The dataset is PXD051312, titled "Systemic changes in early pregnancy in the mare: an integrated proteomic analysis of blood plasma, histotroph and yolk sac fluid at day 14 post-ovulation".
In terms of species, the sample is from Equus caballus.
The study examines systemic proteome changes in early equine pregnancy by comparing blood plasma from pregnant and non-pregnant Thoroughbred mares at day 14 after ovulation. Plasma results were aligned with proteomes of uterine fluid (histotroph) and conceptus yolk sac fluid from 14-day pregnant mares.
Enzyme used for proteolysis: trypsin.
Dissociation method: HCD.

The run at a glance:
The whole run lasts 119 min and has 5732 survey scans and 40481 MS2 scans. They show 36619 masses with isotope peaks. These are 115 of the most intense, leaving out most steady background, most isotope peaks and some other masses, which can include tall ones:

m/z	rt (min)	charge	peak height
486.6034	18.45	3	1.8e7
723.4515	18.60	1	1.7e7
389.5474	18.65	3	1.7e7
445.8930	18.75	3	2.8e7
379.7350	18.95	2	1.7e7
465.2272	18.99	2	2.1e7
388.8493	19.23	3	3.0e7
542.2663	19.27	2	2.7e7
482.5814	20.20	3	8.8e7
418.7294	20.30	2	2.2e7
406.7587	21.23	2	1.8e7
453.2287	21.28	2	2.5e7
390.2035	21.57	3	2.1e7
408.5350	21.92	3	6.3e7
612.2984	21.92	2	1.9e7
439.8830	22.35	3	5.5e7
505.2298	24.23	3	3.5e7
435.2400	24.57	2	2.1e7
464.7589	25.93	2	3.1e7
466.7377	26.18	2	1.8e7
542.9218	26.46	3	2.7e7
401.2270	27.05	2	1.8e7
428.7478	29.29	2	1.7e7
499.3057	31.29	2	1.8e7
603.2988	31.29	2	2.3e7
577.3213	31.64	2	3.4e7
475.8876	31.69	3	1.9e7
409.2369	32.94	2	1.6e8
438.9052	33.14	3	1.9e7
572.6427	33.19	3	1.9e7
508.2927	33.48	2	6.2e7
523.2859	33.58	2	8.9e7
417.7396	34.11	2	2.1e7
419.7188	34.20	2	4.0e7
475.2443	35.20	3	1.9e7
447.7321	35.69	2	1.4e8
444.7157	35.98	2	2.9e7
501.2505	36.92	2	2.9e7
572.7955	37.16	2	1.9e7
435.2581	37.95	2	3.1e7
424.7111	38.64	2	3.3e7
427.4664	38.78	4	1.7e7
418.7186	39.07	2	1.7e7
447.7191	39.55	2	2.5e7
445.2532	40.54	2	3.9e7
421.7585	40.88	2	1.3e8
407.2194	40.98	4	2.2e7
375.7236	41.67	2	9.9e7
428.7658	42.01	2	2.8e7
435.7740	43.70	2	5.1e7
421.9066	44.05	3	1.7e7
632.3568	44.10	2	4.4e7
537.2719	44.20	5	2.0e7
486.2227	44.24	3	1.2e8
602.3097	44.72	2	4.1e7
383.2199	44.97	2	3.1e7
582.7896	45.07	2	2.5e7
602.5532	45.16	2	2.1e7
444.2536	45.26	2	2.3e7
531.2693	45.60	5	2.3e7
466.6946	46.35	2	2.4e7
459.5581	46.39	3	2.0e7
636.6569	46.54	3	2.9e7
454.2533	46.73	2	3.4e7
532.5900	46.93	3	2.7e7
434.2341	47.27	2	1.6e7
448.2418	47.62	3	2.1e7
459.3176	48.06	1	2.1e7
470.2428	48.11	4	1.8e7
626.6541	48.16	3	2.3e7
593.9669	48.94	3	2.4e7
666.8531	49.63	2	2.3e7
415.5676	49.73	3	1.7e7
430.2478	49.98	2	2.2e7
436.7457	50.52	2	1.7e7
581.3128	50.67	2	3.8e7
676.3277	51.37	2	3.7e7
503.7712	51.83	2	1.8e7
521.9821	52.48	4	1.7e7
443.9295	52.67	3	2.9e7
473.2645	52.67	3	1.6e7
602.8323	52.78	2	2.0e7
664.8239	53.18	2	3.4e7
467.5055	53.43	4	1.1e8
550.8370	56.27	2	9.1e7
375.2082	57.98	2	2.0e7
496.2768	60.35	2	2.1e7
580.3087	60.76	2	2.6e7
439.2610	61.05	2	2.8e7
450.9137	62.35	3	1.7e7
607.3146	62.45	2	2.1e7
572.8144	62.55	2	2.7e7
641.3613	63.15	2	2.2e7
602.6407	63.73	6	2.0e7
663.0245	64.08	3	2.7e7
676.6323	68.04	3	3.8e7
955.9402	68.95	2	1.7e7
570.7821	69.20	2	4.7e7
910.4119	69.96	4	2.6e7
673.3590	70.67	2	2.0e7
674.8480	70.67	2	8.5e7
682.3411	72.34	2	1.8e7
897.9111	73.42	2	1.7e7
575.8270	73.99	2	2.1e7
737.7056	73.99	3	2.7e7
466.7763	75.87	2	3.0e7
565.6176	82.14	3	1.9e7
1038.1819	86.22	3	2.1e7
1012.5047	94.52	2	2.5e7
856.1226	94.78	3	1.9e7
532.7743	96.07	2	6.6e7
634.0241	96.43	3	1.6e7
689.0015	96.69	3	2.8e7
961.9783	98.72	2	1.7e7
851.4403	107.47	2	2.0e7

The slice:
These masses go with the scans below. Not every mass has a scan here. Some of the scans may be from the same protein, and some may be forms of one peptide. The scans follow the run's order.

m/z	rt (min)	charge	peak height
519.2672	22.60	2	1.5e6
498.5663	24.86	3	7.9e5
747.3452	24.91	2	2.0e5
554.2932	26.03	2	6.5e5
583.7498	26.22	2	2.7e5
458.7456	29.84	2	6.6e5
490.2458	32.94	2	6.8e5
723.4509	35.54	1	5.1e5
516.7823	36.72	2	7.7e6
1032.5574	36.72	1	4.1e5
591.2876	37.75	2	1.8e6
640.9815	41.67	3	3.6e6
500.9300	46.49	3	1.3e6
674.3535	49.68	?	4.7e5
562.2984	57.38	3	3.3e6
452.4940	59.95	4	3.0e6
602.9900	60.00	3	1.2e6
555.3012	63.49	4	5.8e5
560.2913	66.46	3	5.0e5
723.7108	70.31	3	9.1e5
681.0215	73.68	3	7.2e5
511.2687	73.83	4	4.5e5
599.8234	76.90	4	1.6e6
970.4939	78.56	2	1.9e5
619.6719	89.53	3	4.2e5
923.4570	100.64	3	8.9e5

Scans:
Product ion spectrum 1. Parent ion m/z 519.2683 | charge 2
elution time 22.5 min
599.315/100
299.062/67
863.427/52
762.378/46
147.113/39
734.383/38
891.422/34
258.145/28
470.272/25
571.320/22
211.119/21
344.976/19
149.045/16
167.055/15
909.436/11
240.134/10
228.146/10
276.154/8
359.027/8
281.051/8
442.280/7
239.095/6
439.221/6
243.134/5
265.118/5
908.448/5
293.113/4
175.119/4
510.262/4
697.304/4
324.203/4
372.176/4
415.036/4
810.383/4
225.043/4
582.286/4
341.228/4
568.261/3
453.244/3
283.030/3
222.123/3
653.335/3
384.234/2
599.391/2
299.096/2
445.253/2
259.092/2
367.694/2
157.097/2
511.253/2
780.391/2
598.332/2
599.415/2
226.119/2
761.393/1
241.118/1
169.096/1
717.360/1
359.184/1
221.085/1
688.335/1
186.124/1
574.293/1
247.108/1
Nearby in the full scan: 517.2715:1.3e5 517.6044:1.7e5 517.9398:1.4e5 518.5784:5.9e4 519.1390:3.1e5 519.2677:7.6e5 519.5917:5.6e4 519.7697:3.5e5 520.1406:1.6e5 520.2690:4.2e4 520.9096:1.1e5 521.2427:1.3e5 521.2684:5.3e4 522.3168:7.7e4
Marked peaks:
| m/z | ion |
|---|---|
| 599.315 | b5 |
| 863.427 | a7 |
| 762.378 | b6 |
| 147.113 | y1 |
| 734.383 | a6 |
| 891.422 | b7 |
| 258.145 | y2-H2O |
| 470.272 | b4 |
| 571.320 | a5 |
| 211.119 | b2-NH3 |
| 228.146 | b2 |
| 276.154 | y2 |
| 442.280 | a4 |
| 439.221 | y3 |
| 243.134 | int IE |
| 265.118 | int EY-CO |
| 293.113 | int EY |
| 510.262 | precursor-H2O++ |
| 697.304 | y5 |
| 324.203 | b3-NH3 |
| 372.176 | int IEE |
| 810.383 | y6 |
| 582.286 | b5-NH3 |
| 341.228 | b3 |
| 568.261 | y4 |
| 453.244 | b4-NH3 |
| 259.092 | int EE |
Peptide candidates: {"ARIEEYEK": "99%"}
From: ATP synthase peripheral stalk subunit d (ATP5PD, A0A9L0TAI0)

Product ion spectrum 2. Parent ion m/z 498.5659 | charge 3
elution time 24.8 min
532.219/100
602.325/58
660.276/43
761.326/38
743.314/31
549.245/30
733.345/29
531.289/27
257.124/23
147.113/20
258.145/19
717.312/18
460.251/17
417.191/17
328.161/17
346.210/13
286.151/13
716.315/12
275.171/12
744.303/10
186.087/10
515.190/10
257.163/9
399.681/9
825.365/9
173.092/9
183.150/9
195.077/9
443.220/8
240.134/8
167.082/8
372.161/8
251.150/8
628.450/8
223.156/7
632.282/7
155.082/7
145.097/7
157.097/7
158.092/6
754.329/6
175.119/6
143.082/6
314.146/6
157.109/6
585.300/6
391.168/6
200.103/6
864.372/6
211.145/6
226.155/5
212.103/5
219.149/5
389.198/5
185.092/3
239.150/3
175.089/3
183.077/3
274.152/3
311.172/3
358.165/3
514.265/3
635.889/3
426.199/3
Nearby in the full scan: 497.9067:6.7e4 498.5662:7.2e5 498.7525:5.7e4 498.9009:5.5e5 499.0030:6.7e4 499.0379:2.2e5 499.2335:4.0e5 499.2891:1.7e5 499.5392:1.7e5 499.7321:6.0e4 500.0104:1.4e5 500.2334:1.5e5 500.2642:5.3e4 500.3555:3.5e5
Marked peaks:
| m/z | ion |
|---|---|
| 532.219 | b4 |
| 602.325 | y6 |
| 660.276 | b5 |
| 761.326 | b6 |
| 743.314 | b6-H2O |
| 531.289 | y5 |
| 257.124 | int AAN |
| 147.113 | y1 |
| 258.145 | y2-NH3 |
| 460.251 | y4 |
| 417.191 | b3 |
| 328.161 | int AANA |
| 346.210 | y3 |
| 286.151 | b2 |
| 275.171 | y2 |
| 744.303 | b6-NH3 |
| 186.087 | int AN |
| 515.190 | b4-NH3 |
| 257.163 | y2-H2O |
| 443.220 | y4-NH3 |
| 372.161 | b6-H2O++ |
| 632.282 | a5 |
| 158.092 | int AN-CO |
| 143.082 | int AA |
| 314.146 | int NAQ |
| 585.300 | y6-NH3 |
| 200.103 | int AQ |
| 389.198 | a3 |
| 514.265 | y5-NH3 |
Peptide candidates: {"REMDQTMAANAQK": "99%"}
From: UMP-CMP kinase (CMPK1, A0A9L0RTE5)

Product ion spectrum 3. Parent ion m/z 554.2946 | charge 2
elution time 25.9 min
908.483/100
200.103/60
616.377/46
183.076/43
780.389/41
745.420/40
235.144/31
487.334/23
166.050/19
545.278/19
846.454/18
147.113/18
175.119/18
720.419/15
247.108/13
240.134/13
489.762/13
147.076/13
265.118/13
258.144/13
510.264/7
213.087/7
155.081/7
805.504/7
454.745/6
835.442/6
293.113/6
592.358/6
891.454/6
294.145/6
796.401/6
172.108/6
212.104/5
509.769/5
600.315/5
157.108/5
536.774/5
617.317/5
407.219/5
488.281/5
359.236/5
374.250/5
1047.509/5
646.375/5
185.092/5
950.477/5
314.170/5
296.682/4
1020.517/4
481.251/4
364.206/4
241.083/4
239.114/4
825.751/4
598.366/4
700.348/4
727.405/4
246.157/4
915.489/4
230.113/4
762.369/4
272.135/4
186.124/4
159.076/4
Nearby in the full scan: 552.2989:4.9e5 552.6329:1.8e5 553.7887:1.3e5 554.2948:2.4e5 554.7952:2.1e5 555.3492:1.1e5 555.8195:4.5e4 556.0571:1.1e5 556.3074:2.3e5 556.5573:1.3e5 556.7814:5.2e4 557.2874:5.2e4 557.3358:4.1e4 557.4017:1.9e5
Marked peaks:
| m/z | ion |
|---|---|
| 908.483 | y7 |
| 200.103 | b2 |
| 616.377 | y5 |
| 183.076 | b2-NH3 |
| 745.420 | y6 |
| 487.334 | y4 |
| 147.113 | y1 |
| 265.118 | int YE-CO |
| 510.264 | y8-NH3++ |
| 454.745 | y7++ |
| 293.113 | int YE |
| 891.454 | y7-NH3 |
| 172.108 | a2 |
| 509.769 | y8-H2O++ |
| 374.250 | y3 |
| 314.170 | int ELA |
| 364.206 | y6-H2O++ |
| 598.366 | y5-H2O |
| 727.405 | y6-H2O |
Peptide candidates: {"AQYEELARK": "95%"}
From: Keratin 18 (KRT18, A0A9L0QY80) (or a close relative)

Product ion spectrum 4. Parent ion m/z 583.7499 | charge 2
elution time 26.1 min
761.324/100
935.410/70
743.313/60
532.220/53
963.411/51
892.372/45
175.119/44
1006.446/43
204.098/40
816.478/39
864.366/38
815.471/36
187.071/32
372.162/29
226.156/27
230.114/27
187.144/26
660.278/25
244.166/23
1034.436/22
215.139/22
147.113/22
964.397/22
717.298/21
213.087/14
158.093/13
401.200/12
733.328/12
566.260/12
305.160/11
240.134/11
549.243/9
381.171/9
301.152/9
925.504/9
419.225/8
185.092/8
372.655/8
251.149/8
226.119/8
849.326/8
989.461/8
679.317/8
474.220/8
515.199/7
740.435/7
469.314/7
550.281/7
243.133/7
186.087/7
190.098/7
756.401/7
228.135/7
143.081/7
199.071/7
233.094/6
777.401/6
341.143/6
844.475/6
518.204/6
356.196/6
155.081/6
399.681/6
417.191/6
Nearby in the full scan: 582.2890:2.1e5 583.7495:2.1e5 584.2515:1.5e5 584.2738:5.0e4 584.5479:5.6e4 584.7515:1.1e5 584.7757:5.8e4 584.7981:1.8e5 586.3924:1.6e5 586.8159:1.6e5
Compared with scan 2, this peptide measures about 327.19 Da lighter. Shared peaks include scan 2's b3, b4, b5 and b6. Shifted by that mass: scan 2's y5 to 204.098 (y2 here).
Marked peaks:
| m/z | ion |
|---|---|
| 761.324 | b6 |
| 935.410 | a8 |
| 743.313 | b6-H2O |
| 532.220 | b4 |
| 963.411 | b8 |
| 892.372 | b7 |
| 1006.446 | a9 |
| 204.098 | y2 |
| 864.366 | a7 |
| 187.071 | y2-NH3 |
| 372.162 | b6-H2O++ |
| 660.278 | b5 |
| 1034.436 | b9 |
| 733.328 | a6 |
| 381.171 | b6++ |
| 372.655 | b6-NH3++ |
| 515.199 | b4-NH3 |
| 186.087 | y2-H2O |
| 417.191 | b3 |
Peptide candidates: {"REMDQTMAAN": "99%"}
From: UMP-CMP kinase (CMPK1, A0A9L0RTE5)

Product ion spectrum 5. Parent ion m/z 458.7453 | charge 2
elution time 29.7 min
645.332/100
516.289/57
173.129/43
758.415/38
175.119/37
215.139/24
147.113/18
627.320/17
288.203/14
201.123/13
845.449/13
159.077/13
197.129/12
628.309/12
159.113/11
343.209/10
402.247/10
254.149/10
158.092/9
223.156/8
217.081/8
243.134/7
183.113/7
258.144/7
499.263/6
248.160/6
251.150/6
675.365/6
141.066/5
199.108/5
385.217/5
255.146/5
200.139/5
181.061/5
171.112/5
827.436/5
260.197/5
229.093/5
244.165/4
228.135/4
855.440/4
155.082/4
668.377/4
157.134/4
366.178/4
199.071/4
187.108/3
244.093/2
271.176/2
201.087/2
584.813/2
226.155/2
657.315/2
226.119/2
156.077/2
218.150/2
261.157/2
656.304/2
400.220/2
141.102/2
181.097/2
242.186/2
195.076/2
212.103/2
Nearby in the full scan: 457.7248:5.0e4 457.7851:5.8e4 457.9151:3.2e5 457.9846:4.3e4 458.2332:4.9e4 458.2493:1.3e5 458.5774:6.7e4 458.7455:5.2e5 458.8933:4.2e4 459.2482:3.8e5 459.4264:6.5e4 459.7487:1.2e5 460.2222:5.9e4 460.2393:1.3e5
Marked peaks:
| m/z | ion |
|---|---|
| 645.332 | y5 |
| 516.289 | y4 |
| 173.129 | int SL-CO |
| 758.415 | y6 |
| 175.119 | y1 |
| 215.139 | int LE-CO |
| 627.320 | y5-H2O |
| 288.203 | y2 |
| 201.123 | int SL |
| 845.449 | y7 |
| 159.077 | b2 |
| 628.309 | y5-NH3 |
| 402.247 | y3 |
| 254.149 | b3-H2O |
| 158.092 | y1-NH3 |
| 243.134 | int LE |
| 183.113 | int SL-H2O |
| 499.263 | y4-NH3 |
| 141.066 | b2-H2O |
| 385.217 | y3-NH3 |
| 200.139 | int NL-CO |
| 827.436 | y7-H2O |
| 229.093 | int NN |
| 244.165 | a3 |
| 228.135 | int NL |
| 244.093 | int EN |
| 271.176 | y2-NH3 |
Peptide candidates: {"ASLENNLR": "99%"}
From: Keratin 18 (KRT18, A0A9L0QY80) (or a close relative)

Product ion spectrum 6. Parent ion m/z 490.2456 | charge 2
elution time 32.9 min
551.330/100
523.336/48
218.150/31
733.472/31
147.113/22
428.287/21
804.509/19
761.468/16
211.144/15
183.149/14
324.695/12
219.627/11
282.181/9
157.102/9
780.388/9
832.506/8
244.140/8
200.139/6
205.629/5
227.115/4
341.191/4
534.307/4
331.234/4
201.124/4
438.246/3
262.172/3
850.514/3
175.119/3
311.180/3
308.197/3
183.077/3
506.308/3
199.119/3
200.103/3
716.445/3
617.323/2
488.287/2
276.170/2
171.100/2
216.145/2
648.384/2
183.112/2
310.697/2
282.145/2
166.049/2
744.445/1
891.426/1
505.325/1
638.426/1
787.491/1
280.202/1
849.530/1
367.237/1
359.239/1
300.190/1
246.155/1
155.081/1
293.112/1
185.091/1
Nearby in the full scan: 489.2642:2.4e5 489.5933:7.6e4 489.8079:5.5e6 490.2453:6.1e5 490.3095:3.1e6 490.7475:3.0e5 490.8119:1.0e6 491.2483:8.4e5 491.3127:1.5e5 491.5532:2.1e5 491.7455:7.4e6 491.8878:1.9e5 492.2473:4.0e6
Relative to scan 3, the neutral mass is about 128.10 Da lighter. Shared peaks include that scan's b2. Moved by the same mass: that scan's y3 to 246.155 (y2 here), y4 to 359.239 (y3 here), y5 to 488.287 (y4 here), y6 to 617.323 (y5 here), y7 to 780.388 (y6 here).
Marked peaks:
| m/z | ion |
|---|---|
| 780.388 | y6 |
| 175.119 | y1 |
| 183.077 | b2-NH3 |
| 200.103 | b2 |
| 617.323 | y5 |
| 488.287 | y4 |
| 891.426 | y7-NH3 |
| 359.239 | y3 |
| 246.155 | y2 |
Peptide candidates: {"AQYEELAR": "85%"}
From: Keratin 18 (KRT18, A0A9L0QY80) (or a close relative)
Further peaks fit a co-eluting peptide: RSPPIPLAK (2+, m/z 489.81): y1 147.113, y2 218.150, b2 244.140, y3 331.234, b3 341.191, y4 428.287, b4 438.246, b5 551.330, y6 638.426, b6 648.384, b7 761.468, b8 832.506

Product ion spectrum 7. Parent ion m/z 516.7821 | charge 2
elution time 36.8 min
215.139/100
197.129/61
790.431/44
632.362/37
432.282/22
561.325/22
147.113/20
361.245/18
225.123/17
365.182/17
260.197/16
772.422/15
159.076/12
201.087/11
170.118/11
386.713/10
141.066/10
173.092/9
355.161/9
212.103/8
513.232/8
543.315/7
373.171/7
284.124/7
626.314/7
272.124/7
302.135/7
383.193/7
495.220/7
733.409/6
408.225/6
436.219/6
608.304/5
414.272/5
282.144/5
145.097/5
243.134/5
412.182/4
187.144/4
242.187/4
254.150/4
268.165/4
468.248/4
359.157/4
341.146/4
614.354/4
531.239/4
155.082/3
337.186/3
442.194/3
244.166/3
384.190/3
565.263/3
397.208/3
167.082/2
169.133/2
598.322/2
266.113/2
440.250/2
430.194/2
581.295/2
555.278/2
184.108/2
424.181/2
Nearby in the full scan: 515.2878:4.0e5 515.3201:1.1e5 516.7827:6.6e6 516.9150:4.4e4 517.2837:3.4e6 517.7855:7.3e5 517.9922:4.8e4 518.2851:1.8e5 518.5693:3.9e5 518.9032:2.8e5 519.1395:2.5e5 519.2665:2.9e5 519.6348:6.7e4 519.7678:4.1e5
Marked peaks:
| m/z | ion |
|---|---|
| 215.139 | a2 |
| 790.431 | y8 |
| 632.362 | y6 |
| 432.282 | y4 |
| 561.325 | y5 |
| 147.113 | y1 |
| 361.245 | y3 |
| 225.123 | b2-H2O |
| 260.197 | y2 |
| 772.422 | y8-H2O |
| 159.076 | int GT |
| 201.087 | int AE |
| 386.713 | y8-H2O++ |
| 141.066 | int GT-H2O |
| 173.092 | int TA |
| 543.315 | y5-H2O |
| 373.171 | int TAEA |
| 284.124 | int TAE-H2O |
| 272.124 | int AEA |
| 302.135 | int TAE |
| 383.193 | b4-H2O |
| 733.409 | y7 |
| 414.272 | y4-H2O |
| 282.144 | b3-H2O |
| 145.097 | int TA-CO |
| 243.134 | b2 |
| 242.187 | y2-H2O |
| 359.157 | int GTAE |
| 614.354 | y6-H2O |
| 155.082 | int TA-H2O |
Peptide candidates: {"EIGTAEATLK": "99%"}
From: Keratin 18 (KRT18, A0A9L0QY80) (or a close relative)

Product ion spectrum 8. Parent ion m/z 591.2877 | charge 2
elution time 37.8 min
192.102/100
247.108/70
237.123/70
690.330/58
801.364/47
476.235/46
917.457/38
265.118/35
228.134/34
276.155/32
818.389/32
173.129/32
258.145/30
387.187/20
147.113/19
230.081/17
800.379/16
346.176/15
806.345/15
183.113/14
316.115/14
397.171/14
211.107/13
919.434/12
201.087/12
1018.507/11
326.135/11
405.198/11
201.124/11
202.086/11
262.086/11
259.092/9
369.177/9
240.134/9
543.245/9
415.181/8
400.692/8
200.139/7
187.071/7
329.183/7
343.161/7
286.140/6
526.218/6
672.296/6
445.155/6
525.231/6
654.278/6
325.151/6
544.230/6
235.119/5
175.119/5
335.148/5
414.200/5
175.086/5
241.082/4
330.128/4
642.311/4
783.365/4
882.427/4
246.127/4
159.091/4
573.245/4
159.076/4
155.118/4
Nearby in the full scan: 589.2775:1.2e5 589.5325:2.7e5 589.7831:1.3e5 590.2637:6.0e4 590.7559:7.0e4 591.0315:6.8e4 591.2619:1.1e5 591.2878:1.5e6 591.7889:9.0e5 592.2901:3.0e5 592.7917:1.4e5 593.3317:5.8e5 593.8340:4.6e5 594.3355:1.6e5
Marked peaks:
| m/z | ion |
|---|---|
| 247.108 | b2-H2O |
| 237.123 | a2 |
| 690.330 | y6 |
| 801.364 | y7-NH3 |
| 476.235 | y4 |
| 917.457 | y8 |
| 265.118 | b2 |
| 228.134 | int VQ |
| 276.155 | y2 |
| 818.389 | y7 |
| 173.129 | int TV-CO |
| 258.145 | y2-H2O |
| 387.187 | y3-H2O |
| 147.113 | y1 |
| 800.379 | y7-H2O |
| 346.176 | b3-H2O |
| 183.113 | int TV-H2O |
| 316.115 | int DAE |
| 201.087 | int AE |
| 1018.507 | y9 |
| 405.198 | y3 |
| 201.124 | int TV |
| 259.092 | int EE |
| 415.181 | int VDAE |
| 400.692 | y7-H2O++ |
| 200.139 | int VQ-CO |
| 187.071 | int DA |
| 329.183 | int TVQ |
| 343.161 | int QVD |
| 286.140 | int VDA |
| 445.155 | int DAEE |
| 414.200 | int QVDA |
| 241.082 | int EE-H2O |
| 330.128 | int AEE |
| 159.076 | int DA-CO |
Peptide candidates: {"YTVQVDAEEK": "99%"}
From: ATP synthase peripheral stalk subunit d (ATP5PD, A0A9L0TAI0)

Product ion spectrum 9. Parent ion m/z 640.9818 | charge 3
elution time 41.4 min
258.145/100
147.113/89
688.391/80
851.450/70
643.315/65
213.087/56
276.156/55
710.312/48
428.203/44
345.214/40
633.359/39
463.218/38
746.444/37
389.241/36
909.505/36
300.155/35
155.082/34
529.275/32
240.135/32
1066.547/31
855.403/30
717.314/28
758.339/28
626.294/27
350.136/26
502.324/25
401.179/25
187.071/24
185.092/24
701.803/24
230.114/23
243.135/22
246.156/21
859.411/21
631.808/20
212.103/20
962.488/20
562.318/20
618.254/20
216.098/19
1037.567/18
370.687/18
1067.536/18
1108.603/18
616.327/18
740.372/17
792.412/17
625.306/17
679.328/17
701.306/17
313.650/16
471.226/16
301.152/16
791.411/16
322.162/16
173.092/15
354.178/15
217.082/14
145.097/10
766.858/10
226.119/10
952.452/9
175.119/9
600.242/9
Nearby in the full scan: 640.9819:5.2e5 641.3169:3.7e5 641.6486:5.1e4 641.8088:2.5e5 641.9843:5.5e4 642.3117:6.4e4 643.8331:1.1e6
Marked peaks:
| m/z | ion |
|---|---|
| 258.145 | y2-H2O |
| 147.113 | y1 |
| 688.391 | y6 |
| 851.450 | y7 |
| 643.315 | b5 |
| 213.087 | int PD |
| 276.156 | y2 |
| 710.312 | b12++ |
| 428.203 | b7++ |
| 463.218 | int YGEL |
| 389.241 | y3 |
| 300.155 | int GEL |
| 529.275 | b4 |
| 1066.547 | y9 |
| 855.403 | b7 |
| 758.339 | b13-NH3++ |
| 626.294 | b5-NH3 |
| 350.136 | int YGE |
| 502.324 | y4 |
| 401.179 | b3 |
| 187.071 | int GE |
| 185.092 | int PD-CO |
| 701.803 | b12-NH3++ |
| 243.135 | int EL |
| 212.103 | int NP |
| 962.488 | y8-NH3 |
| 216.098 | int SQ |
| 370.687 | b6++ |
| 740.372 | b6 |
| 625.306 | b5-H2O |
| 701.306 | b12-H2O++ |
| 313.650 | b5-NH3++ |
| 322.162 | b5++ |
| 217.082 | a2 |
| 766.858 | b13++ |
Peptide candidates: {"DERKNPDSQYGELIEK": "99%"}
From: UMP-CMP kinase (CMPK1, A0A9L0RTE5)

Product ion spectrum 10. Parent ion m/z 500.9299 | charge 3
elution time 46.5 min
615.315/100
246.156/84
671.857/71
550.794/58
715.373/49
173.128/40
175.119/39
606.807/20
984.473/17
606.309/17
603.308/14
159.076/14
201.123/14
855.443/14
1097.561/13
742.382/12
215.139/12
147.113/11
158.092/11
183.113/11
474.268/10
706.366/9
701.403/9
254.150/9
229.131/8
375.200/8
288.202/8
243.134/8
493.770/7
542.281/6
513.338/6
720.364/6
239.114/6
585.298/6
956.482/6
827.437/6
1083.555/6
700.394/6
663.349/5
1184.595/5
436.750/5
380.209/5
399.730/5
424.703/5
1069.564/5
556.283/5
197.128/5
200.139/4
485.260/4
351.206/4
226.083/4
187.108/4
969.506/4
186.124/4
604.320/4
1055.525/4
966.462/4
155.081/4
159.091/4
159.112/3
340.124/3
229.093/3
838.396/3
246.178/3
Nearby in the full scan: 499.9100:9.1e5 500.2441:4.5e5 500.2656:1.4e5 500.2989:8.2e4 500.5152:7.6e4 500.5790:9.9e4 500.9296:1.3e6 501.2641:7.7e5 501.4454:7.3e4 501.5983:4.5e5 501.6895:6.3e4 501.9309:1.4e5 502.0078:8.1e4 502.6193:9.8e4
Marked peaks:
| m/z | ion |
|---|---|
| 615.315 | y10++ |
| 246.156 | y2 |
| 671.857 | y11++ |
| 550.794 | y9++ |
| 715.373 | y12++ |
| 173.128 | int SL-CO |
| 175.119 | y1 |
| 606.807 | y10-NH3++ |
| 606.309 | y10-H2O++ |
| 603.308 | y5 |
| 159.076 | b2 |
| 201.123 | int SL |
| 215.139 | int LE-CO |
| 158.092 | y1-NH3 |
| 183.113 | int SL-H2O |
| 474.268 | y4 |
| 706.366 | y12-H2O++ |
| 254.150 | b3-H2O |
| 229.131 | y2-NH3 |
| 375.200 | y3 |
| 243.134 | int LE |
| 493.770 | y8++ |
| 542.281 | y9-NH3++ |
| 585.298 | y5-H2O |
| 1083.555 | y9-NH3 |
| 663.349 | y11-NH3++ |
| 436.750 | y7++ |
| 380.209 | y6++ |
| 485.260 | y8-NH3++ |
| 969.506 | y8-NH3 |
| 229.093 | int NN |
Peptide candidates: {"ASLENNLREVEAR": "99%"}
From: Keratin 18 (KRT18, A0A9L0QY80) (or a close relative)

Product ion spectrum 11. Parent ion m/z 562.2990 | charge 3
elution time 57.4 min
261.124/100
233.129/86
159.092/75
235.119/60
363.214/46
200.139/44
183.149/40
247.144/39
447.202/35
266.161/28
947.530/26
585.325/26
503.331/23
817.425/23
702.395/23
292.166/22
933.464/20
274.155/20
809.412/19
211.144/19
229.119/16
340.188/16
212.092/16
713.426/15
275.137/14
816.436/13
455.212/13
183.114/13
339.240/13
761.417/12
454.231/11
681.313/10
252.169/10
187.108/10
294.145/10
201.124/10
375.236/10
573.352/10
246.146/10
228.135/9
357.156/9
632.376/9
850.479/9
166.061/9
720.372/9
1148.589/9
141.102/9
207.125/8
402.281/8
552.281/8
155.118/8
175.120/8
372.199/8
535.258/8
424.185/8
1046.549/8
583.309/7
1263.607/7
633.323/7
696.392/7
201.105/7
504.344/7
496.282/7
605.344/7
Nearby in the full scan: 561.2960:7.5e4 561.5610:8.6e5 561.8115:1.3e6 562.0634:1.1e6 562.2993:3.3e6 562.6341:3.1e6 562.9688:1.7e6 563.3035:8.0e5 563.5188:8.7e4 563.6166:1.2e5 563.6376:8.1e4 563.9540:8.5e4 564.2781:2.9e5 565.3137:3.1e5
Marked peaks:
| m/z | ion |
|---|---|
| 159.092 | imm(W) |
| 363.214 | int PHK |
| 447.202 | int PYW |
| 947.530 | y8 |
| 585.325 | y5 |
| 702.395 | int PHKPIE |
| 292.166 | b2 |
| 274.155 | b2-H2O |
| 809.412 | int PYWPHK |
| 229.119 | y2-NH3 |
| 340.188 | int PIE |
| 713.426 | y6 |
| 275.137 | b2-NH3 |
| 339.240 | int KPI |
| 454.231 | int PIEN |
| 681.313 | int PYWPH |
| 573.352 | int PHKPI |
| 246.146 | y2 |
| 228.135 | y2-H2O |
| 850.479 | y7 |
| 720.372 | b11++ |
| 552.281 | b4 |
| 535.258 | b4-NH3 |
| 424.185 | int YPY |
| 696.392 | y6-NH3 |
Peptide candidates: {"KYPYWPHKPIENL": "99%"}
From: ATP synthase peripheral stalk subunit d (ATP5PD, A0A9L0TAI0)

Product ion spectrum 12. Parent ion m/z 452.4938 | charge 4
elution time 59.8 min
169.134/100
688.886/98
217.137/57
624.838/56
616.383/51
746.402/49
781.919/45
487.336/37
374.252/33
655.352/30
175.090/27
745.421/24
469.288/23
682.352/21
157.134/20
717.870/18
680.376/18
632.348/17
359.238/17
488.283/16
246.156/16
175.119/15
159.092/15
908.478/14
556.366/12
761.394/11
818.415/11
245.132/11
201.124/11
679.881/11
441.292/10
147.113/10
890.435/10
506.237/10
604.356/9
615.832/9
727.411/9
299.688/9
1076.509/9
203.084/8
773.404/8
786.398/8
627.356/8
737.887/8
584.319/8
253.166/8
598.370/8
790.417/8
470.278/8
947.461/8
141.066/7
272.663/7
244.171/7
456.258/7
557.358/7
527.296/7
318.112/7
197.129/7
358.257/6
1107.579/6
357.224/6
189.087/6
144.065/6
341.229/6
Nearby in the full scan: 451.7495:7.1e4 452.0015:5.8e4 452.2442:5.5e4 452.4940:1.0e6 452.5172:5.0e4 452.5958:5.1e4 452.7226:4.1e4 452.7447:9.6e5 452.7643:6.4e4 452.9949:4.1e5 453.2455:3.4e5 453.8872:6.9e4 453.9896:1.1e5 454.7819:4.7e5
Against scan 3, the neutral mass is about 699.37 Da heavier. Shared peaks include scan 3's y1, y3, y4, y5, y6 and y7.
Marked peaks:
| m/z | ion |
|---|---|
| 688.886 | y11++ |
| 217.137 | a2 |
| 616.383 | y5 |
| 746.402 | y12++ |
| 781.919 | y13++ |
| 487.336 | y4 |
| 374.252 | y3 |
| 175.090 | int MA-CO |
| 745.421 | y6 |
| 469.288 | int IRAQ |
| 680.376 | y11-NH3++ |
| 632.348 | y10++ |
| 908.478 | y7 |
| 245.132 | b2 |
| 679.881 | y11-H2O++ |
| 147.113 | y1 |
| 727.411 | y6-H2O |
| 299.688 | y5-H2O++ |
| 203.084 | int MA |
| 773.404 | y13-NH3++ |
| 737.887 | y12-NH3++ |
| 598.370 | y5-H2O |
| 244.171 | y4++ |
| 456.258 | int ADIR |
| 318.112 | int MAD |
| 1107.579 | y9 |
| 357.224 | y3-NH3 |
| 341.229 | int IRA |
Peptide candidates: {"IMADIRAQYEELARK": "99%"}
From: Keratin 18 (KRT18, A0A9L0QY80) (or a close relative)

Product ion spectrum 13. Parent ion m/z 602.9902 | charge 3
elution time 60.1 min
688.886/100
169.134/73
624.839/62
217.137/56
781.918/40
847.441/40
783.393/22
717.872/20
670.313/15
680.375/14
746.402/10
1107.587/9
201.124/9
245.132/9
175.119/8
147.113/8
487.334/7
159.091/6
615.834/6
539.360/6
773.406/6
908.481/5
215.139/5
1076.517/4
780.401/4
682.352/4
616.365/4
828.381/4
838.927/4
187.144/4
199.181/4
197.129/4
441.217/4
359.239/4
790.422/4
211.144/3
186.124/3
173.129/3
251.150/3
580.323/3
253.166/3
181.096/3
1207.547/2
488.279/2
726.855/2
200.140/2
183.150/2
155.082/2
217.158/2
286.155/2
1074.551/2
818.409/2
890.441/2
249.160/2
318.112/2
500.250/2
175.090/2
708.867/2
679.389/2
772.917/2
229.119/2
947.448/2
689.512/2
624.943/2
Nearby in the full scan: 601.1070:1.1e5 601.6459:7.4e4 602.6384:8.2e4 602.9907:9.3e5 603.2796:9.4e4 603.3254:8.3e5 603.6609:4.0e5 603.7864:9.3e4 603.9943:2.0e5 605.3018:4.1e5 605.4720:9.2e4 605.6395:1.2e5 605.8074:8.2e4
The same neutral mass as scan 12, in a different charge state and at about the same time. The peaks in common include that scan's b2, y1, y4, y7, y9, y11++, y12++ and y13++.
Marked peaks:
| m/z | ion |
|---|---|
| 688.886 | y11++ |
| 217.137 | a2 |
| 781.918 | y13++ |
| 847.441 | y14++ |
| 680.375 | y11-NH3++ |
| 746.402 | y12++ |
| 1107.587 | y9 |
| 201.124 | int DI-CO |
| 245.132 | b2 |
| 147.113 | y1 |
| 487.334 | y4 |
| 773.406 | y13-NH3++ |
| 908.481 | y7 |
| 838.927 | y14-NH3++ |
| 318.112 | int MAD |
| 772.917 | y13-H2O++ |
| 229.119 | int DI |
Peptide candidates: {"IMADIRAQYEELARK": "99%"}
From: Keratin 18 (KRT18, A0A9L0QY80) (or a close relative)

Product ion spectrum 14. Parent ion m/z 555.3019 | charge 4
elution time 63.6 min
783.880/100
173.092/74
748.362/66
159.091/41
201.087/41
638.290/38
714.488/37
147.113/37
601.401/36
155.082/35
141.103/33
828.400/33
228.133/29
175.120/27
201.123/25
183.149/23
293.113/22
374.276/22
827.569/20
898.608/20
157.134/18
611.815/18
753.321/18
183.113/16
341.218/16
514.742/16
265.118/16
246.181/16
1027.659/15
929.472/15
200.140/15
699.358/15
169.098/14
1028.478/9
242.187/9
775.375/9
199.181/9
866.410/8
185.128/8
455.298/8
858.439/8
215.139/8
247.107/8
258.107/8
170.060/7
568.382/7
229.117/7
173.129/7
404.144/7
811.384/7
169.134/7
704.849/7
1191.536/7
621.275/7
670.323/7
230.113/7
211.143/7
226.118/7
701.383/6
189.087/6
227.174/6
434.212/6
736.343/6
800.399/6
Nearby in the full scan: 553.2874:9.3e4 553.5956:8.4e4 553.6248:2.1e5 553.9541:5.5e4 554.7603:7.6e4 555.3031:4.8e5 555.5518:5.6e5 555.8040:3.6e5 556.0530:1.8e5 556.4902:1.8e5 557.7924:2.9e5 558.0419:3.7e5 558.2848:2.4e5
Marked peaks:
| m/z | ion |
|---|---|
| 173.092 | a2 |
| 201.087 | b2 |
| 714.488 | y6 |
| 147.113 | y1 |
| 601.401 | y5 |
| 374.276 | y3 |
| 827.569 | y7 |
| 898.608 | y8 |
| 341.218 | int LLN |
| 514.742 | b9++ |
| 246.181 | y2 |
| 1027.659 | y9 |
| 1028.478 | b9 |
| 866.410 | b15++ |
| 455.298 | int NIKV |
| 258.107 | b3 |
| 1191.536 | b10 |
| 670.323 | b6 |
| 230.113 | a3 |
| 800.399 | b14-H2O++ |
Peptide candidates: {"AEGQRQTQEYEALLNIKVK": "99%"}
From: Keratin 18 (KRT18, A0A9L0QY80) (or a close relative)

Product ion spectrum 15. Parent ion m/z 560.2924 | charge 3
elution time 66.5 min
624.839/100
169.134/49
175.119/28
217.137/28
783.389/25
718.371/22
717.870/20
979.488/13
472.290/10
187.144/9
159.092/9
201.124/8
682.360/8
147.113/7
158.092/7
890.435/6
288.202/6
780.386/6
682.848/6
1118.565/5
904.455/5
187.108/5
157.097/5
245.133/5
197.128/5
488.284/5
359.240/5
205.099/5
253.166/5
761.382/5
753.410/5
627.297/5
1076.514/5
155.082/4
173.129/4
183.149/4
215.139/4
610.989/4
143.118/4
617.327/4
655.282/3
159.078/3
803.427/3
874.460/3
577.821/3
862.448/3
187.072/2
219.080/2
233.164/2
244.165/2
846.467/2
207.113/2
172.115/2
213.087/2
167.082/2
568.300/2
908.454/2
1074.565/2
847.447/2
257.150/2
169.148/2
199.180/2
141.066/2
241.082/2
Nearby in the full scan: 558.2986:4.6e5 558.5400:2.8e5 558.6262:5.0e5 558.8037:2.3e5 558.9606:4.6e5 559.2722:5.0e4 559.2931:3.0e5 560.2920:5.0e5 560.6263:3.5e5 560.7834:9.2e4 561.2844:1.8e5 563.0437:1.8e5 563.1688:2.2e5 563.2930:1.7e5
Relative to scan 12, this peptide measures about 128.09 Da lighter. The peaks in common include scan 12's b2. Shifted by that mass: that scan's y4 to 359.240 (y3 here), y5 to 488.284 (y4 here), y6 to 617.327 (y5 here), y7 to 780.386 (y6 here), y9 to 979.488 (y8 here).
Marked peaks:
| m/z | ion |
|---|---|
| 624.839 | y10++ |
| 175.119 | y1 |
| 217.137 | a2 |
| 783.389 | y13++ |
| 718.371 | y12++ 13C |
| 717.870 | y12++ |
| 979.488 | y8 |
| 682.360 | y11++ |
| 158.092 | y1-NH3 |
| 890.435 | y7-H2O |
| 780.386 | y6 |
| 1118.565 | y9-NH3 |
| 245.133 | b2 |
| 488.284 | y4 |
| 359.240 | y3 |
| 753.410 | b7-H2O |
| 617.327 | y5 |
| 159.078 | int AD-CO |
| 187.072 | int AD |
| 568.300 | y9++ |
| 908.454 | y7 |
Peptide candidates: {"IMADIRAQYEELAR": "99%"}
From: Keratin 18 (KRT18, A0A9L0QY80) (or a close relative)

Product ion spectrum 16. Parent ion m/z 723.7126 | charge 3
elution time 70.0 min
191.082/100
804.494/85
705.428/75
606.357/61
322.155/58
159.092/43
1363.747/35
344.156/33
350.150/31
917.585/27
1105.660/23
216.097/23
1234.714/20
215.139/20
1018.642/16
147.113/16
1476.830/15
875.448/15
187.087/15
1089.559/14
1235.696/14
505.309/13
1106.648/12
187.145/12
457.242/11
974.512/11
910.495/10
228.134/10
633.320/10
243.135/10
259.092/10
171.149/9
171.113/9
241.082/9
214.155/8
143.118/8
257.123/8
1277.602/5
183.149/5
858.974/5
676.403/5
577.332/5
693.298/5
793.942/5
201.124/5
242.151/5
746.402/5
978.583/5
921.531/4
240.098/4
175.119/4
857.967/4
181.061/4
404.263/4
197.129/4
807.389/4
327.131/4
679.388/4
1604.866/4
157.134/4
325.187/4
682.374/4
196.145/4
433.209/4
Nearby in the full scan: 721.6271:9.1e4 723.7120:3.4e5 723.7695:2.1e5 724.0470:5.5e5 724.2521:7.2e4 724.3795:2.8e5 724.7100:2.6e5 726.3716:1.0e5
Marked peaks:
| m/z | ion |
|---|---|
| 804.494 | y7 |
| 705.428 | y6 |
| 606.357 | y5 |
| 322.155 | a2 |
| 159.092 | imm(W) |
| 1363.747 | y12 |
| 344.156 | int SQQ |
| 350.150 | b2 |
| 917.585 | y8 |
| 1105.660 | y10 |
| 216.097 | int SQ |
| 1234.714 | y11 |
| 215.139 | int TI |
| 147.113 | y1 |
| 1476.830 | y13 |
| 505.309 | y4 |
| 187.145 | int TI-CO |
| 457.242 | int SQQI |
| 910.495 | y16++ |
| 243.135 | int IE |
| 259.092 | int EE |
| 241.082 | int EE-H2O |
| 214.155 | int QI-CO |
| 257.123 | int QQ |
| 693.298 | b5 |
| 793.942 | y14-H2O++ |
| 201.124 | int VT |
| 242.151 | int QI |
| 857.967 | y15-H2O++ |
| 404.263 | y3 |
| 197.129 | int TI-H2O |
| 682.374 | y12++ |
Peptide candidates: {"YWSQQIEESTIVVTTRTK": "99%"}
From: Keratin 18 (KRT18, A0A9L0QY80) (or a close relative)

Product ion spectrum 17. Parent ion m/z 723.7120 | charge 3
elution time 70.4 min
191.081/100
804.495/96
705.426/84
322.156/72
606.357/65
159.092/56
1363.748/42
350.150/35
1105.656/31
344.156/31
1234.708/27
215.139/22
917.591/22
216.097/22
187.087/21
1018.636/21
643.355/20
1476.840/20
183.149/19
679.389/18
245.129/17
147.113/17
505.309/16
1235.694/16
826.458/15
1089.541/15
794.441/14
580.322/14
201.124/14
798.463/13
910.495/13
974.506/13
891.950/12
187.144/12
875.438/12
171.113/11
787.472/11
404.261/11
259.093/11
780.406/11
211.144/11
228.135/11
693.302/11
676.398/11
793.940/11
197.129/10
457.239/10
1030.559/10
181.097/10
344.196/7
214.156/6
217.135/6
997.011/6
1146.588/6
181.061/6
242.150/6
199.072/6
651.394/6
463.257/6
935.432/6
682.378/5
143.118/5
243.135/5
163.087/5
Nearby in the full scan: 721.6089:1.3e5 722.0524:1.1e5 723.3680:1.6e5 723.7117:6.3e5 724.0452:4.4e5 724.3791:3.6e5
The same precursor as scan 16 and at about the same time. The peaks in common include that scan's y7, y8, y10, y11, y12, y12++, y13 and y16++.
Marked peaks:
| m/z | ion |
|---|---|
| 804.495 | y7 |
| 705.426 | y6 |
| 322.156 | a2 |
| 606.357 | y5 |
| 159.092 | imm(W) |
| 1363.748 | y12 |
| 350.150 | b2 |
| 1105.656 | y10 |
| 344.156 | int SQQ |
| 1234.708 | y11 |
| 215.139 | int TI |
| 917.591 | y8 |
| 216.097 | int SQ |
| 1018.636 | y9 |
| 1476.840 | y13 |
| 147.113 | y1 |
| 505.309 | y4 |
| 794.441 | y14-NH3++ |
| 201.124 | int VT |
| 910.495 | y16++ |
| 187.144 | int TI-CO |
| 787.472 | y7-NH3 |
| 404.261 | y3 |
| 259.093 | int EE |
| 693.302 | b5 |
| 793.940 | y14-H2O++ |
| 197.129 | int TI-H2O |
| 457.239 | int SQQI |
| 214.156 | int QI-CO |
| 242.150 | int QI |
| 935.432 | b7 |
| 682.378 | y12++ |
| 243.135 | int IE |
Peptide candidates: {"YWSQQIEESTIVVTTRTK": "99%"}
From: Keratin 18 (KRT18, A0A9L0QY80) (or a close relative)

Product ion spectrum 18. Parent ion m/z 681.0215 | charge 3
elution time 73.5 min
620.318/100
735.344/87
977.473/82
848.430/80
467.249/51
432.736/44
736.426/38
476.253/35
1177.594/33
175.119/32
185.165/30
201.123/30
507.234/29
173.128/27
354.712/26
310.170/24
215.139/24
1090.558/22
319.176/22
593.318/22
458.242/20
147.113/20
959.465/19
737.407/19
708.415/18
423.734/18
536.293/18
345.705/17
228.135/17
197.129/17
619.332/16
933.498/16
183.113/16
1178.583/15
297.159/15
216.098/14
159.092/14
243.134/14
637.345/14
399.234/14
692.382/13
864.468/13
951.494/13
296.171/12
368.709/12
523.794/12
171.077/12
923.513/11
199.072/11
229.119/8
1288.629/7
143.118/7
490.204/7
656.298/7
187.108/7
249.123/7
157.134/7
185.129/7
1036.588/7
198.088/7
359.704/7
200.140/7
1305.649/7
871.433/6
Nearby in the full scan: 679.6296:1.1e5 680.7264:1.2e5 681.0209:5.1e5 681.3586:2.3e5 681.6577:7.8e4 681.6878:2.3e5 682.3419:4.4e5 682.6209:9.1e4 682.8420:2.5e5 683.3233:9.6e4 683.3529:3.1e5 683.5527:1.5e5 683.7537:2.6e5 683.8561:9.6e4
Marked peaks:
| m/z | ion |
|---|---|
| 620.318 | y5 |
| 735.344 | y6 |
| 977.473 | y8 |
| 848.430 | y7 |
| 467.249 | b8-H2O++ |
| 432.736 | b7++ |
| 476.253 | b8++ |
| 1177.594 | y10 |
| 175.119 | y1 |
| 201.123 | int TV |
| 507.234 | y4 |
| 173.128 | int TV-CO |
| 310.170 | b5-H2O++ |
| 215.139 | a2 |
| 1090.558 | y9 |
| 319.176 | b5++ |
| 959.465 | y8-H2O |
| 423.734 | b7-H2O++ |
| 536.293 | b4 |
| 228.135 | int VQ |
| 619.332 | b5-H2O |
| 933.498 | b8-H2O |
| 183.113 | int TV-H2O |
| 216.098 | int QS |
| 243.134 | b2 |
| 637.345 | b5 |
| 399.234 | b3 |
| 864.468 | b7 |
| 951.494 | b8 |
| 368.709 | b6++ |
| 523.794 | b9-H2O++ |
| 229.119 | int ID |
| 1288.629 | y11-NH3 |
| 490.204 | y4-NH3 |
| 198.088 | int QS-H2O |
| 359.704 | b6-H2O++ |
| 200.140 | int VQ-CO |
| 1305.649 | y11 |
Peptide candidates: {"ELRHTVQSLEIDLNSMR": "99%"}
From: Keratin 18 (KRT18, A0A9L0QY80) (or a close relative)

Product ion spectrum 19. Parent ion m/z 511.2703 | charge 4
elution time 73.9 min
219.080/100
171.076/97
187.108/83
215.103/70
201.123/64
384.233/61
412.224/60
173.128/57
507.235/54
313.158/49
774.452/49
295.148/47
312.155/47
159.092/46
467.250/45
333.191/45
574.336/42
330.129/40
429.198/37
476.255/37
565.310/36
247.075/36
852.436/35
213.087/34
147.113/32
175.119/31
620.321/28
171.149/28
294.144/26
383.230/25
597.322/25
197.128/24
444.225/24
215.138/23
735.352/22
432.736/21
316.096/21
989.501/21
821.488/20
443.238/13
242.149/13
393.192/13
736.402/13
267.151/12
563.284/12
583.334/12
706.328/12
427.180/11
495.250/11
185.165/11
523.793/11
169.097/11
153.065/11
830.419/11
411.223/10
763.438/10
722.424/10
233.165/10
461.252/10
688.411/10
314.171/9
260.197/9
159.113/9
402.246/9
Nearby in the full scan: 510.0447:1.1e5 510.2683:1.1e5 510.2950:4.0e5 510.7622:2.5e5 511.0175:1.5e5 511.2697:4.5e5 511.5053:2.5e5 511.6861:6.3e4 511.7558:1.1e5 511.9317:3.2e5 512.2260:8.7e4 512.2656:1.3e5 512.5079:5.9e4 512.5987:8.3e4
Marked peaks:
| m/z | ion |
|---|---|
| 507.235 | y4 |
| 467.250 | b8-H2O++ |
| 476.255 | b8++ |
| 175.119 | y1 |
| 620.321 | y5 |
| 597.322 | b10++ |
| 215.138 | a2 |
| 735.352 | y6 |
| 432.736 | b7++ |
| 393.192 | y3 |
| 736.402 | b6 |
| 523.793 | b9-H2O++ |
| 830.419 | y7-H2O |
Peptide candidates: {"ELRHTVQSLEIDLNSMR as its M+1 isotope": "99%"}
From: Keratin 18 (KRT18, A0A9L0QY80) (or a close relative)

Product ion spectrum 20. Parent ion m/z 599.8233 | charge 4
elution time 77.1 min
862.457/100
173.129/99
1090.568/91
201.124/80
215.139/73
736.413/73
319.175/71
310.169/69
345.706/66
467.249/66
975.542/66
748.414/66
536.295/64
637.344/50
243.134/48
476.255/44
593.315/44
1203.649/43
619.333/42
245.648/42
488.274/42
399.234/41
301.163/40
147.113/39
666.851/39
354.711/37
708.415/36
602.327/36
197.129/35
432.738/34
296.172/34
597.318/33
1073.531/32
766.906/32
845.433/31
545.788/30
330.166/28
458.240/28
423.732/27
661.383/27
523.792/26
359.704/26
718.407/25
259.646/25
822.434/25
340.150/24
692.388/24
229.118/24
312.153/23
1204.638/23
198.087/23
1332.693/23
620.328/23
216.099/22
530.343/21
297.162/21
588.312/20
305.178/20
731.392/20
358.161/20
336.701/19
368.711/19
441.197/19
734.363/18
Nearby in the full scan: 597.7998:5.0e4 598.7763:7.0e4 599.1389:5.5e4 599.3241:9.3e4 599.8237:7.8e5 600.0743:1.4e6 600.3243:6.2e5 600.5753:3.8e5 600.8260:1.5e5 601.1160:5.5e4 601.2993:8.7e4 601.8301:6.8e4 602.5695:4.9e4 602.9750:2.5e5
Compared with scan 18, the neutral mass is about 355.22 Da heavier. Shared peaks include that scan's b2, b3, b4, b5, b5++, b6++, b7++ and b8++. Shifted by that mass: that scan's y1 to 530.343 (y4 here), y4 to 862.457 (y7 here), y5 to 975.542 (y8 here), y6 to 1090.568 (y9 here), y7 to 1203.649 (y10 here).
Marked peaks:
| m/z | ion |
|---|---|
| 862.457 | y7 |
| 173.129 | int TV-CO |
| 1090.568 | y9 |
| 201.124 | int TV |
| 215.139 | a2 |
| 736.413 | b6 |
| 319.175 | b5++ |
| 310.169 | b5-H2O++ |
| 467.249 | b8-H2O++ |
| 975.542 | y8 |
| 748.414 | y6 |
| 536.295 | b4 |
| 637.344 | b5 |
| 243.134 | b2 |
| 476.255 | b8++ |
| 1203.649 | y10 |
| 619.333 | b5-H2O |
| 488.274 | y8++ |
| 399.234 | b3 |
| 147.113 | y1 |
| 666.851 | y11++ |
| 708.415 | a6 |
| 602.327 | y10++ |
| 432.738 | b7++ |
| 597.318 | b10++ |
| 766.906 | y13++ |
| 845.433 | y7-NH3 |
| 545.788 | y9++ |
| 330.166 | int SLE |
| 423.732 | b7-H2O++ |
| 661.383 | y5 |
| 523.792 | b9-H2O++ |
| 359.704 | b6-H2O++ |
| 718.407 | b6-H2O |
| 259.646 | b4-H2O++ |
| 340.150 | int EID-H2O |
| 229.118 | int ID |
| 312.153 | int SLE-H2O |
| 198.087 | int QS-H2O |
| 1332.693 | y11 |
| 216.099 | int QS |
| 530.343 | y4 |
| 588.312 | b10-H2O++ |
| 731.392 | y6-NH3 |
| 358.161 | int EID |
| 368.711 | b6++ |
Peptide candidates: {"ELRHTVQSLEIDLNSMRNLK": "99%"}
From: Keratin 18 (KRT18, A0A9L0QY80) (or a close relative)

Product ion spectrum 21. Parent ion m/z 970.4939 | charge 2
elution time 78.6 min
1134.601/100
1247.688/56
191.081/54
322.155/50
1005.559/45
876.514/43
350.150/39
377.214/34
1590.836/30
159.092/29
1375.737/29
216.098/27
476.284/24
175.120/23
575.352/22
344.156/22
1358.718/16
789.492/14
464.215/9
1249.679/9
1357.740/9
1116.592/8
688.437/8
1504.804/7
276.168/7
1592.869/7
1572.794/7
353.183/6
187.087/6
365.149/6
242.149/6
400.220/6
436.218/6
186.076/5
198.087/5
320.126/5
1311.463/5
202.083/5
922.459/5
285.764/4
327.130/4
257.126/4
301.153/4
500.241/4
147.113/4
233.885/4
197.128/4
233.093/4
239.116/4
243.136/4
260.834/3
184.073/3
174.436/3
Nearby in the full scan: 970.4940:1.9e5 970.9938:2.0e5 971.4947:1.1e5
Against scan 17, the neutral mass is about 229.14 Da lighter. Shared peaks include that scan's b2. Moved by the same mass: that scan's y3 to 175.120 (y1 here), y4 to 276.168 (y2 here), y5 to 377.214 (y3 here), y6 to 476.284 (y4 here), y7 to 575.352 (y5 here).
Marked peaks:
| m/z | ion |
|---|---|
| 1134.601 | y10 |
| 1247.688 | y11 |
| 322.155 | a2 |
| 1005.559 | y9 |
| 876.514 | y8 |
| 350.150 | b2 |
| 377.214 | y3 |
| 1590.836 | y14 |
| 159.092 | imm(W) |
| 1375.737 | y12 |
| 216.098 | int SQ |
| 476.284 | y4 |
| 175.120 | y1 |
| 575.352 | y5 |
| 344.156 | int SQQ |
| 1358.718 | y12-NH3 |
| 1357.740 | y12-H2O |
| 1116.592 | y10-H2O |
| 688.437 | y6 |
| 276.168 | y2 |
| 242.149 | int QI |
| 198.087 | int SQ-H2O |
| 257.126 | int QQ |
| 243.136 | int IE |
Peptide candidates: {"YWSQQIEESTIVVTTR": "99%"}
From: Keratin 18 (KRT18, A0A9L0QY80) (or a close relative)

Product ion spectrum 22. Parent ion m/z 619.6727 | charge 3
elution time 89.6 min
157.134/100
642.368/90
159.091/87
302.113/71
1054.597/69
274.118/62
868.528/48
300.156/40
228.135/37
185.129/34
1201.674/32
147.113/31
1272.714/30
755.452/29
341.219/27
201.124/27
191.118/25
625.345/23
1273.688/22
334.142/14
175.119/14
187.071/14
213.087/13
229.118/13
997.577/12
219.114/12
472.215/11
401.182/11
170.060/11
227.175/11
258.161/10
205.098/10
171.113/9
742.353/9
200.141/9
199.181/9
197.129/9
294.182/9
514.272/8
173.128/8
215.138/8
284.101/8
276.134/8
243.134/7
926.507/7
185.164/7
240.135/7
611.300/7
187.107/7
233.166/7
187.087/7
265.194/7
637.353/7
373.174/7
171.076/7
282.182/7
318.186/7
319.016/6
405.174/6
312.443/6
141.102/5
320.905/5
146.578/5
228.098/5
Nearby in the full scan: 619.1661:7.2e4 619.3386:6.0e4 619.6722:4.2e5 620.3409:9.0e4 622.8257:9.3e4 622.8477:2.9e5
Marked peaks:
| m/z | ion |
|---|---|
| 157.134 | a2 |
| 642.368 | y5 |
| 159.091 | imm(W) |
| 302.113 | int DW |
| 1054.597 | y9 |
| 274.118 | int DW-CO |
| 868.528 | y7 |
| 300.156 | b3 |
| 185.129 | b2 |
| 1201.674 | y10 |
| 147.113 | y1 |
| 1272.714 | y11 |
| 755.452 | y6 |
| 201.124 | int ID-CO |
| 191.118 | int AF-CO |
| 625.345 | y5-NH3 |
| 334.142 | int FGE |
| 187.071 | int GE |
| 229.118 | int ID |
| 997.577 | y8 |
| 219.114 | int AF |
| 401.182 | int DWV |
| 227.175 | int II |
| 205.098 | int FG |
| 171.113 | int VA |
| 199.181 | int II-CO |
| 215.138 | int EI-CO |
| 276.134 | int AFG |
| 243.134 | int EI |
| 405.174 | int AFGE |
Peptide candidates: {"AIDWVAFGEIIPRNQK": "99%"}
From: ATP synthase peripheral stalk subunit d (ATP5PD, A0A9L0TAI0)

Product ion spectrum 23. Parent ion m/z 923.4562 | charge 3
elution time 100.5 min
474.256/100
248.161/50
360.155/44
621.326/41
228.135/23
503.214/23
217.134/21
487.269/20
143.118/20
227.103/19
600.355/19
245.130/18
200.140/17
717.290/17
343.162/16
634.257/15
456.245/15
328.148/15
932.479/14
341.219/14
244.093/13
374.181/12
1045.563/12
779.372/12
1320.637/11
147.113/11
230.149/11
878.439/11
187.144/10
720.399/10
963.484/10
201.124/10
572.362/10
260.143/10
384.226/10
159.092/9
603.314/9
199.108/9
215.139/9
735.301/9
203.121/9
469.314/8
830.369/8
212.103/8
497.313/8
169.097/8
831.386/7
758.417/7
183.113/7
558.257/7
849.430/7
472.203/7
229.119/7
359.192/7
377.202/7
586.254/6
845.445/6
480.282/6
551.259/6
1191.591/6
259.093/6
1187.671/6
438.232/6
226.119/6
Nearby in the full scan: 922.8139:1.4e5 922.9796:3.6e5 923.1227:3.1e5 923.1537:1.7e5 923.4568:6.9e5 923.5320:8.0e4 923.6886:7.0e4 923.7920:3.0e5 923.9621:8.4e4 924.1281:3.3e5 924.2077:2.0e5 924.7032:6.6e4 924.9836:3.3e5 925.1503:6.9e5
Marked peaks:
| m/z | ion |
|---|---|
| 474.256 | y4 |
| 248.161 | y2 |
| 360.155 | int PFD |
| 621.326 | y5 |
| 228.135 | int NI |
| 217.134 | int PF-CO |
| 487.269 | b4 |
| 227.103 | int PE |
| 600.355 | b5 |
| 245.130 | int PF |
| 200.140 | int NI-CO |
| 343.162 | int DLN |
| 456.245 | y4-H2O |
| 328.148 | int PET |
| 341.219 | int NII |
| 244.093 | int DQ |
| 374.181 | b3 |
| 1320.637 | y11 |
| 147.113 | y1 |
| 230.149 | y2-H2O |
| 187.144 | int TI-CO |
| 720.399 | y6 |
| 963.484 | y8 |
| 572.362 | a5 |
| 260.143 | b2 |
| 603.314 | y5-H2O |
| 199.108 | int PE-CO |
| 215.139 | int TI |
| 469.314 | int KNII |
| 849.430 | y7 |
| 472.203 | int EDLN |
| 229.119 | y4-NH3++ |
| 359.192 | y3-H2O |
| 377.202 | y3 |
| 1191.591 | y10 |
Peptide candidates: {"MKNIIPFDQM(ox)TIEDLNEVFPETK": "99%"}
From: ATP synthase peripheral stalk subunit d (ATP5PD, A0A9L0TAI0)

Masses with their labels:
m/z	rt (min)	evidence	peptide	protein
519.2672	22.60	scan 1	ARIEEYEK	ATP5PD
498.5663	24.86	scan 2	REMDQTMAANAQK	CMPK1
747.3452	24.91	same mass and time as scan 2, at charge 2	REMDQTMAANAQK	CMPK1
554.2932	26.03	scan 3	AQYEELARK	KRT18 (or a close relative)
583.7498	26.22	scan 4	REMDQTMAAN	CMPK1
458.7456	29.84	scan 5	ASLENNLR	KRT18 (or a close relative)
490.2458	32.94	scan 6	AQYEELAR	KRT18 (or a close relative)
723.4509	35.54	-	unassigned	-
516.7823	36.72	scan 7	EIGTAEATLK	KRT18 (or a close relative)
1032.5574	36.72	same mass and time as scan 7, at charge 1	EIGTAEATLK	KRT18 (or a close relative)
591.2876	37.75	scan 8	YTVQVDAEEK	ATP5PD
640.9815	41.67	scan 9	DERKNPDSQYGELIEK	CMPK1
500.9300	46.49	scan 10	ASLENNLREVEAR	KRT18 (or a close relative)
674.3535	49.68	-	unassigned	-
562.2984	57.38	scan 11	KYPYWPHKPIENL	ATP5PD
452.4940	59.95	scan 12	IMADIRAQYEELARK	KRT18 (or a close relative)
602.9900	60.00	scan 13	IMADIRAQYEELARK	KRT18 (or a close relative)
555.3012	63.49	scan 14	AEGQRQTQEYEALLNIKVK	KRT18 (or a close relative)
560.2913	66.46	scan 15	IMADIRAQYEELAR	KRT18 (or a close relative)
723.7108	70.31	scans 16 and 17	YWSQQIEESTIVVTTRTK	KRT18 (or a close relative)
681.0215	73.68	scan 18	ELRHTVQSLEIDLNSMR	KRT18 (or a close relative)
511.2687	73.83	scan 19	ELRHTVQSLEIDLNSMR as its M+1 isotope	KRT18 (or a close relative)
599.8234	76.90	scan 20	ELRHTVQSLEIDLNSMRNLK	KRT18 (or a close relative)
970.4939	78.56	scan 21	YWSQQIEESTIVVTTR	KRT18 (or a close relative)
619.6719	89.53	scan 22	AIDWVAFGEIIPRNQK	ATP5PD
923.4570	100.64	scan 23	MKNIIPFDQM(ox)TIEDLNEVFPETK	ATP5PD

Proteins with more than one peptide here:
- Scans 1, 8, 11, 22 and 23: 5 peptides of ATP synthase peripheral stalk subunit d (ATP5PD, A0A9L0TAI0). These scans cover residues 48-63, 124-133, 148-155, 160-182 and 187-199 of its 199 residues.
- Scans 2, 4 and 9: 3 peptides of UMP-CMP kinase (CMPK1, A0A9L0RTE5). These scans cover residues 72-87 and 106-118 of its 242 residues.
- Scans 3, 5, 6, 7, 10, 12, 13, 14, 15, 16, 17, 18, 19, 20 and 21: 12 peptides of Keratin 18 (KRT18, A0A9L0QY80). These scans cover residues 256-270, 278-338 and 362-380 of its 438 residues.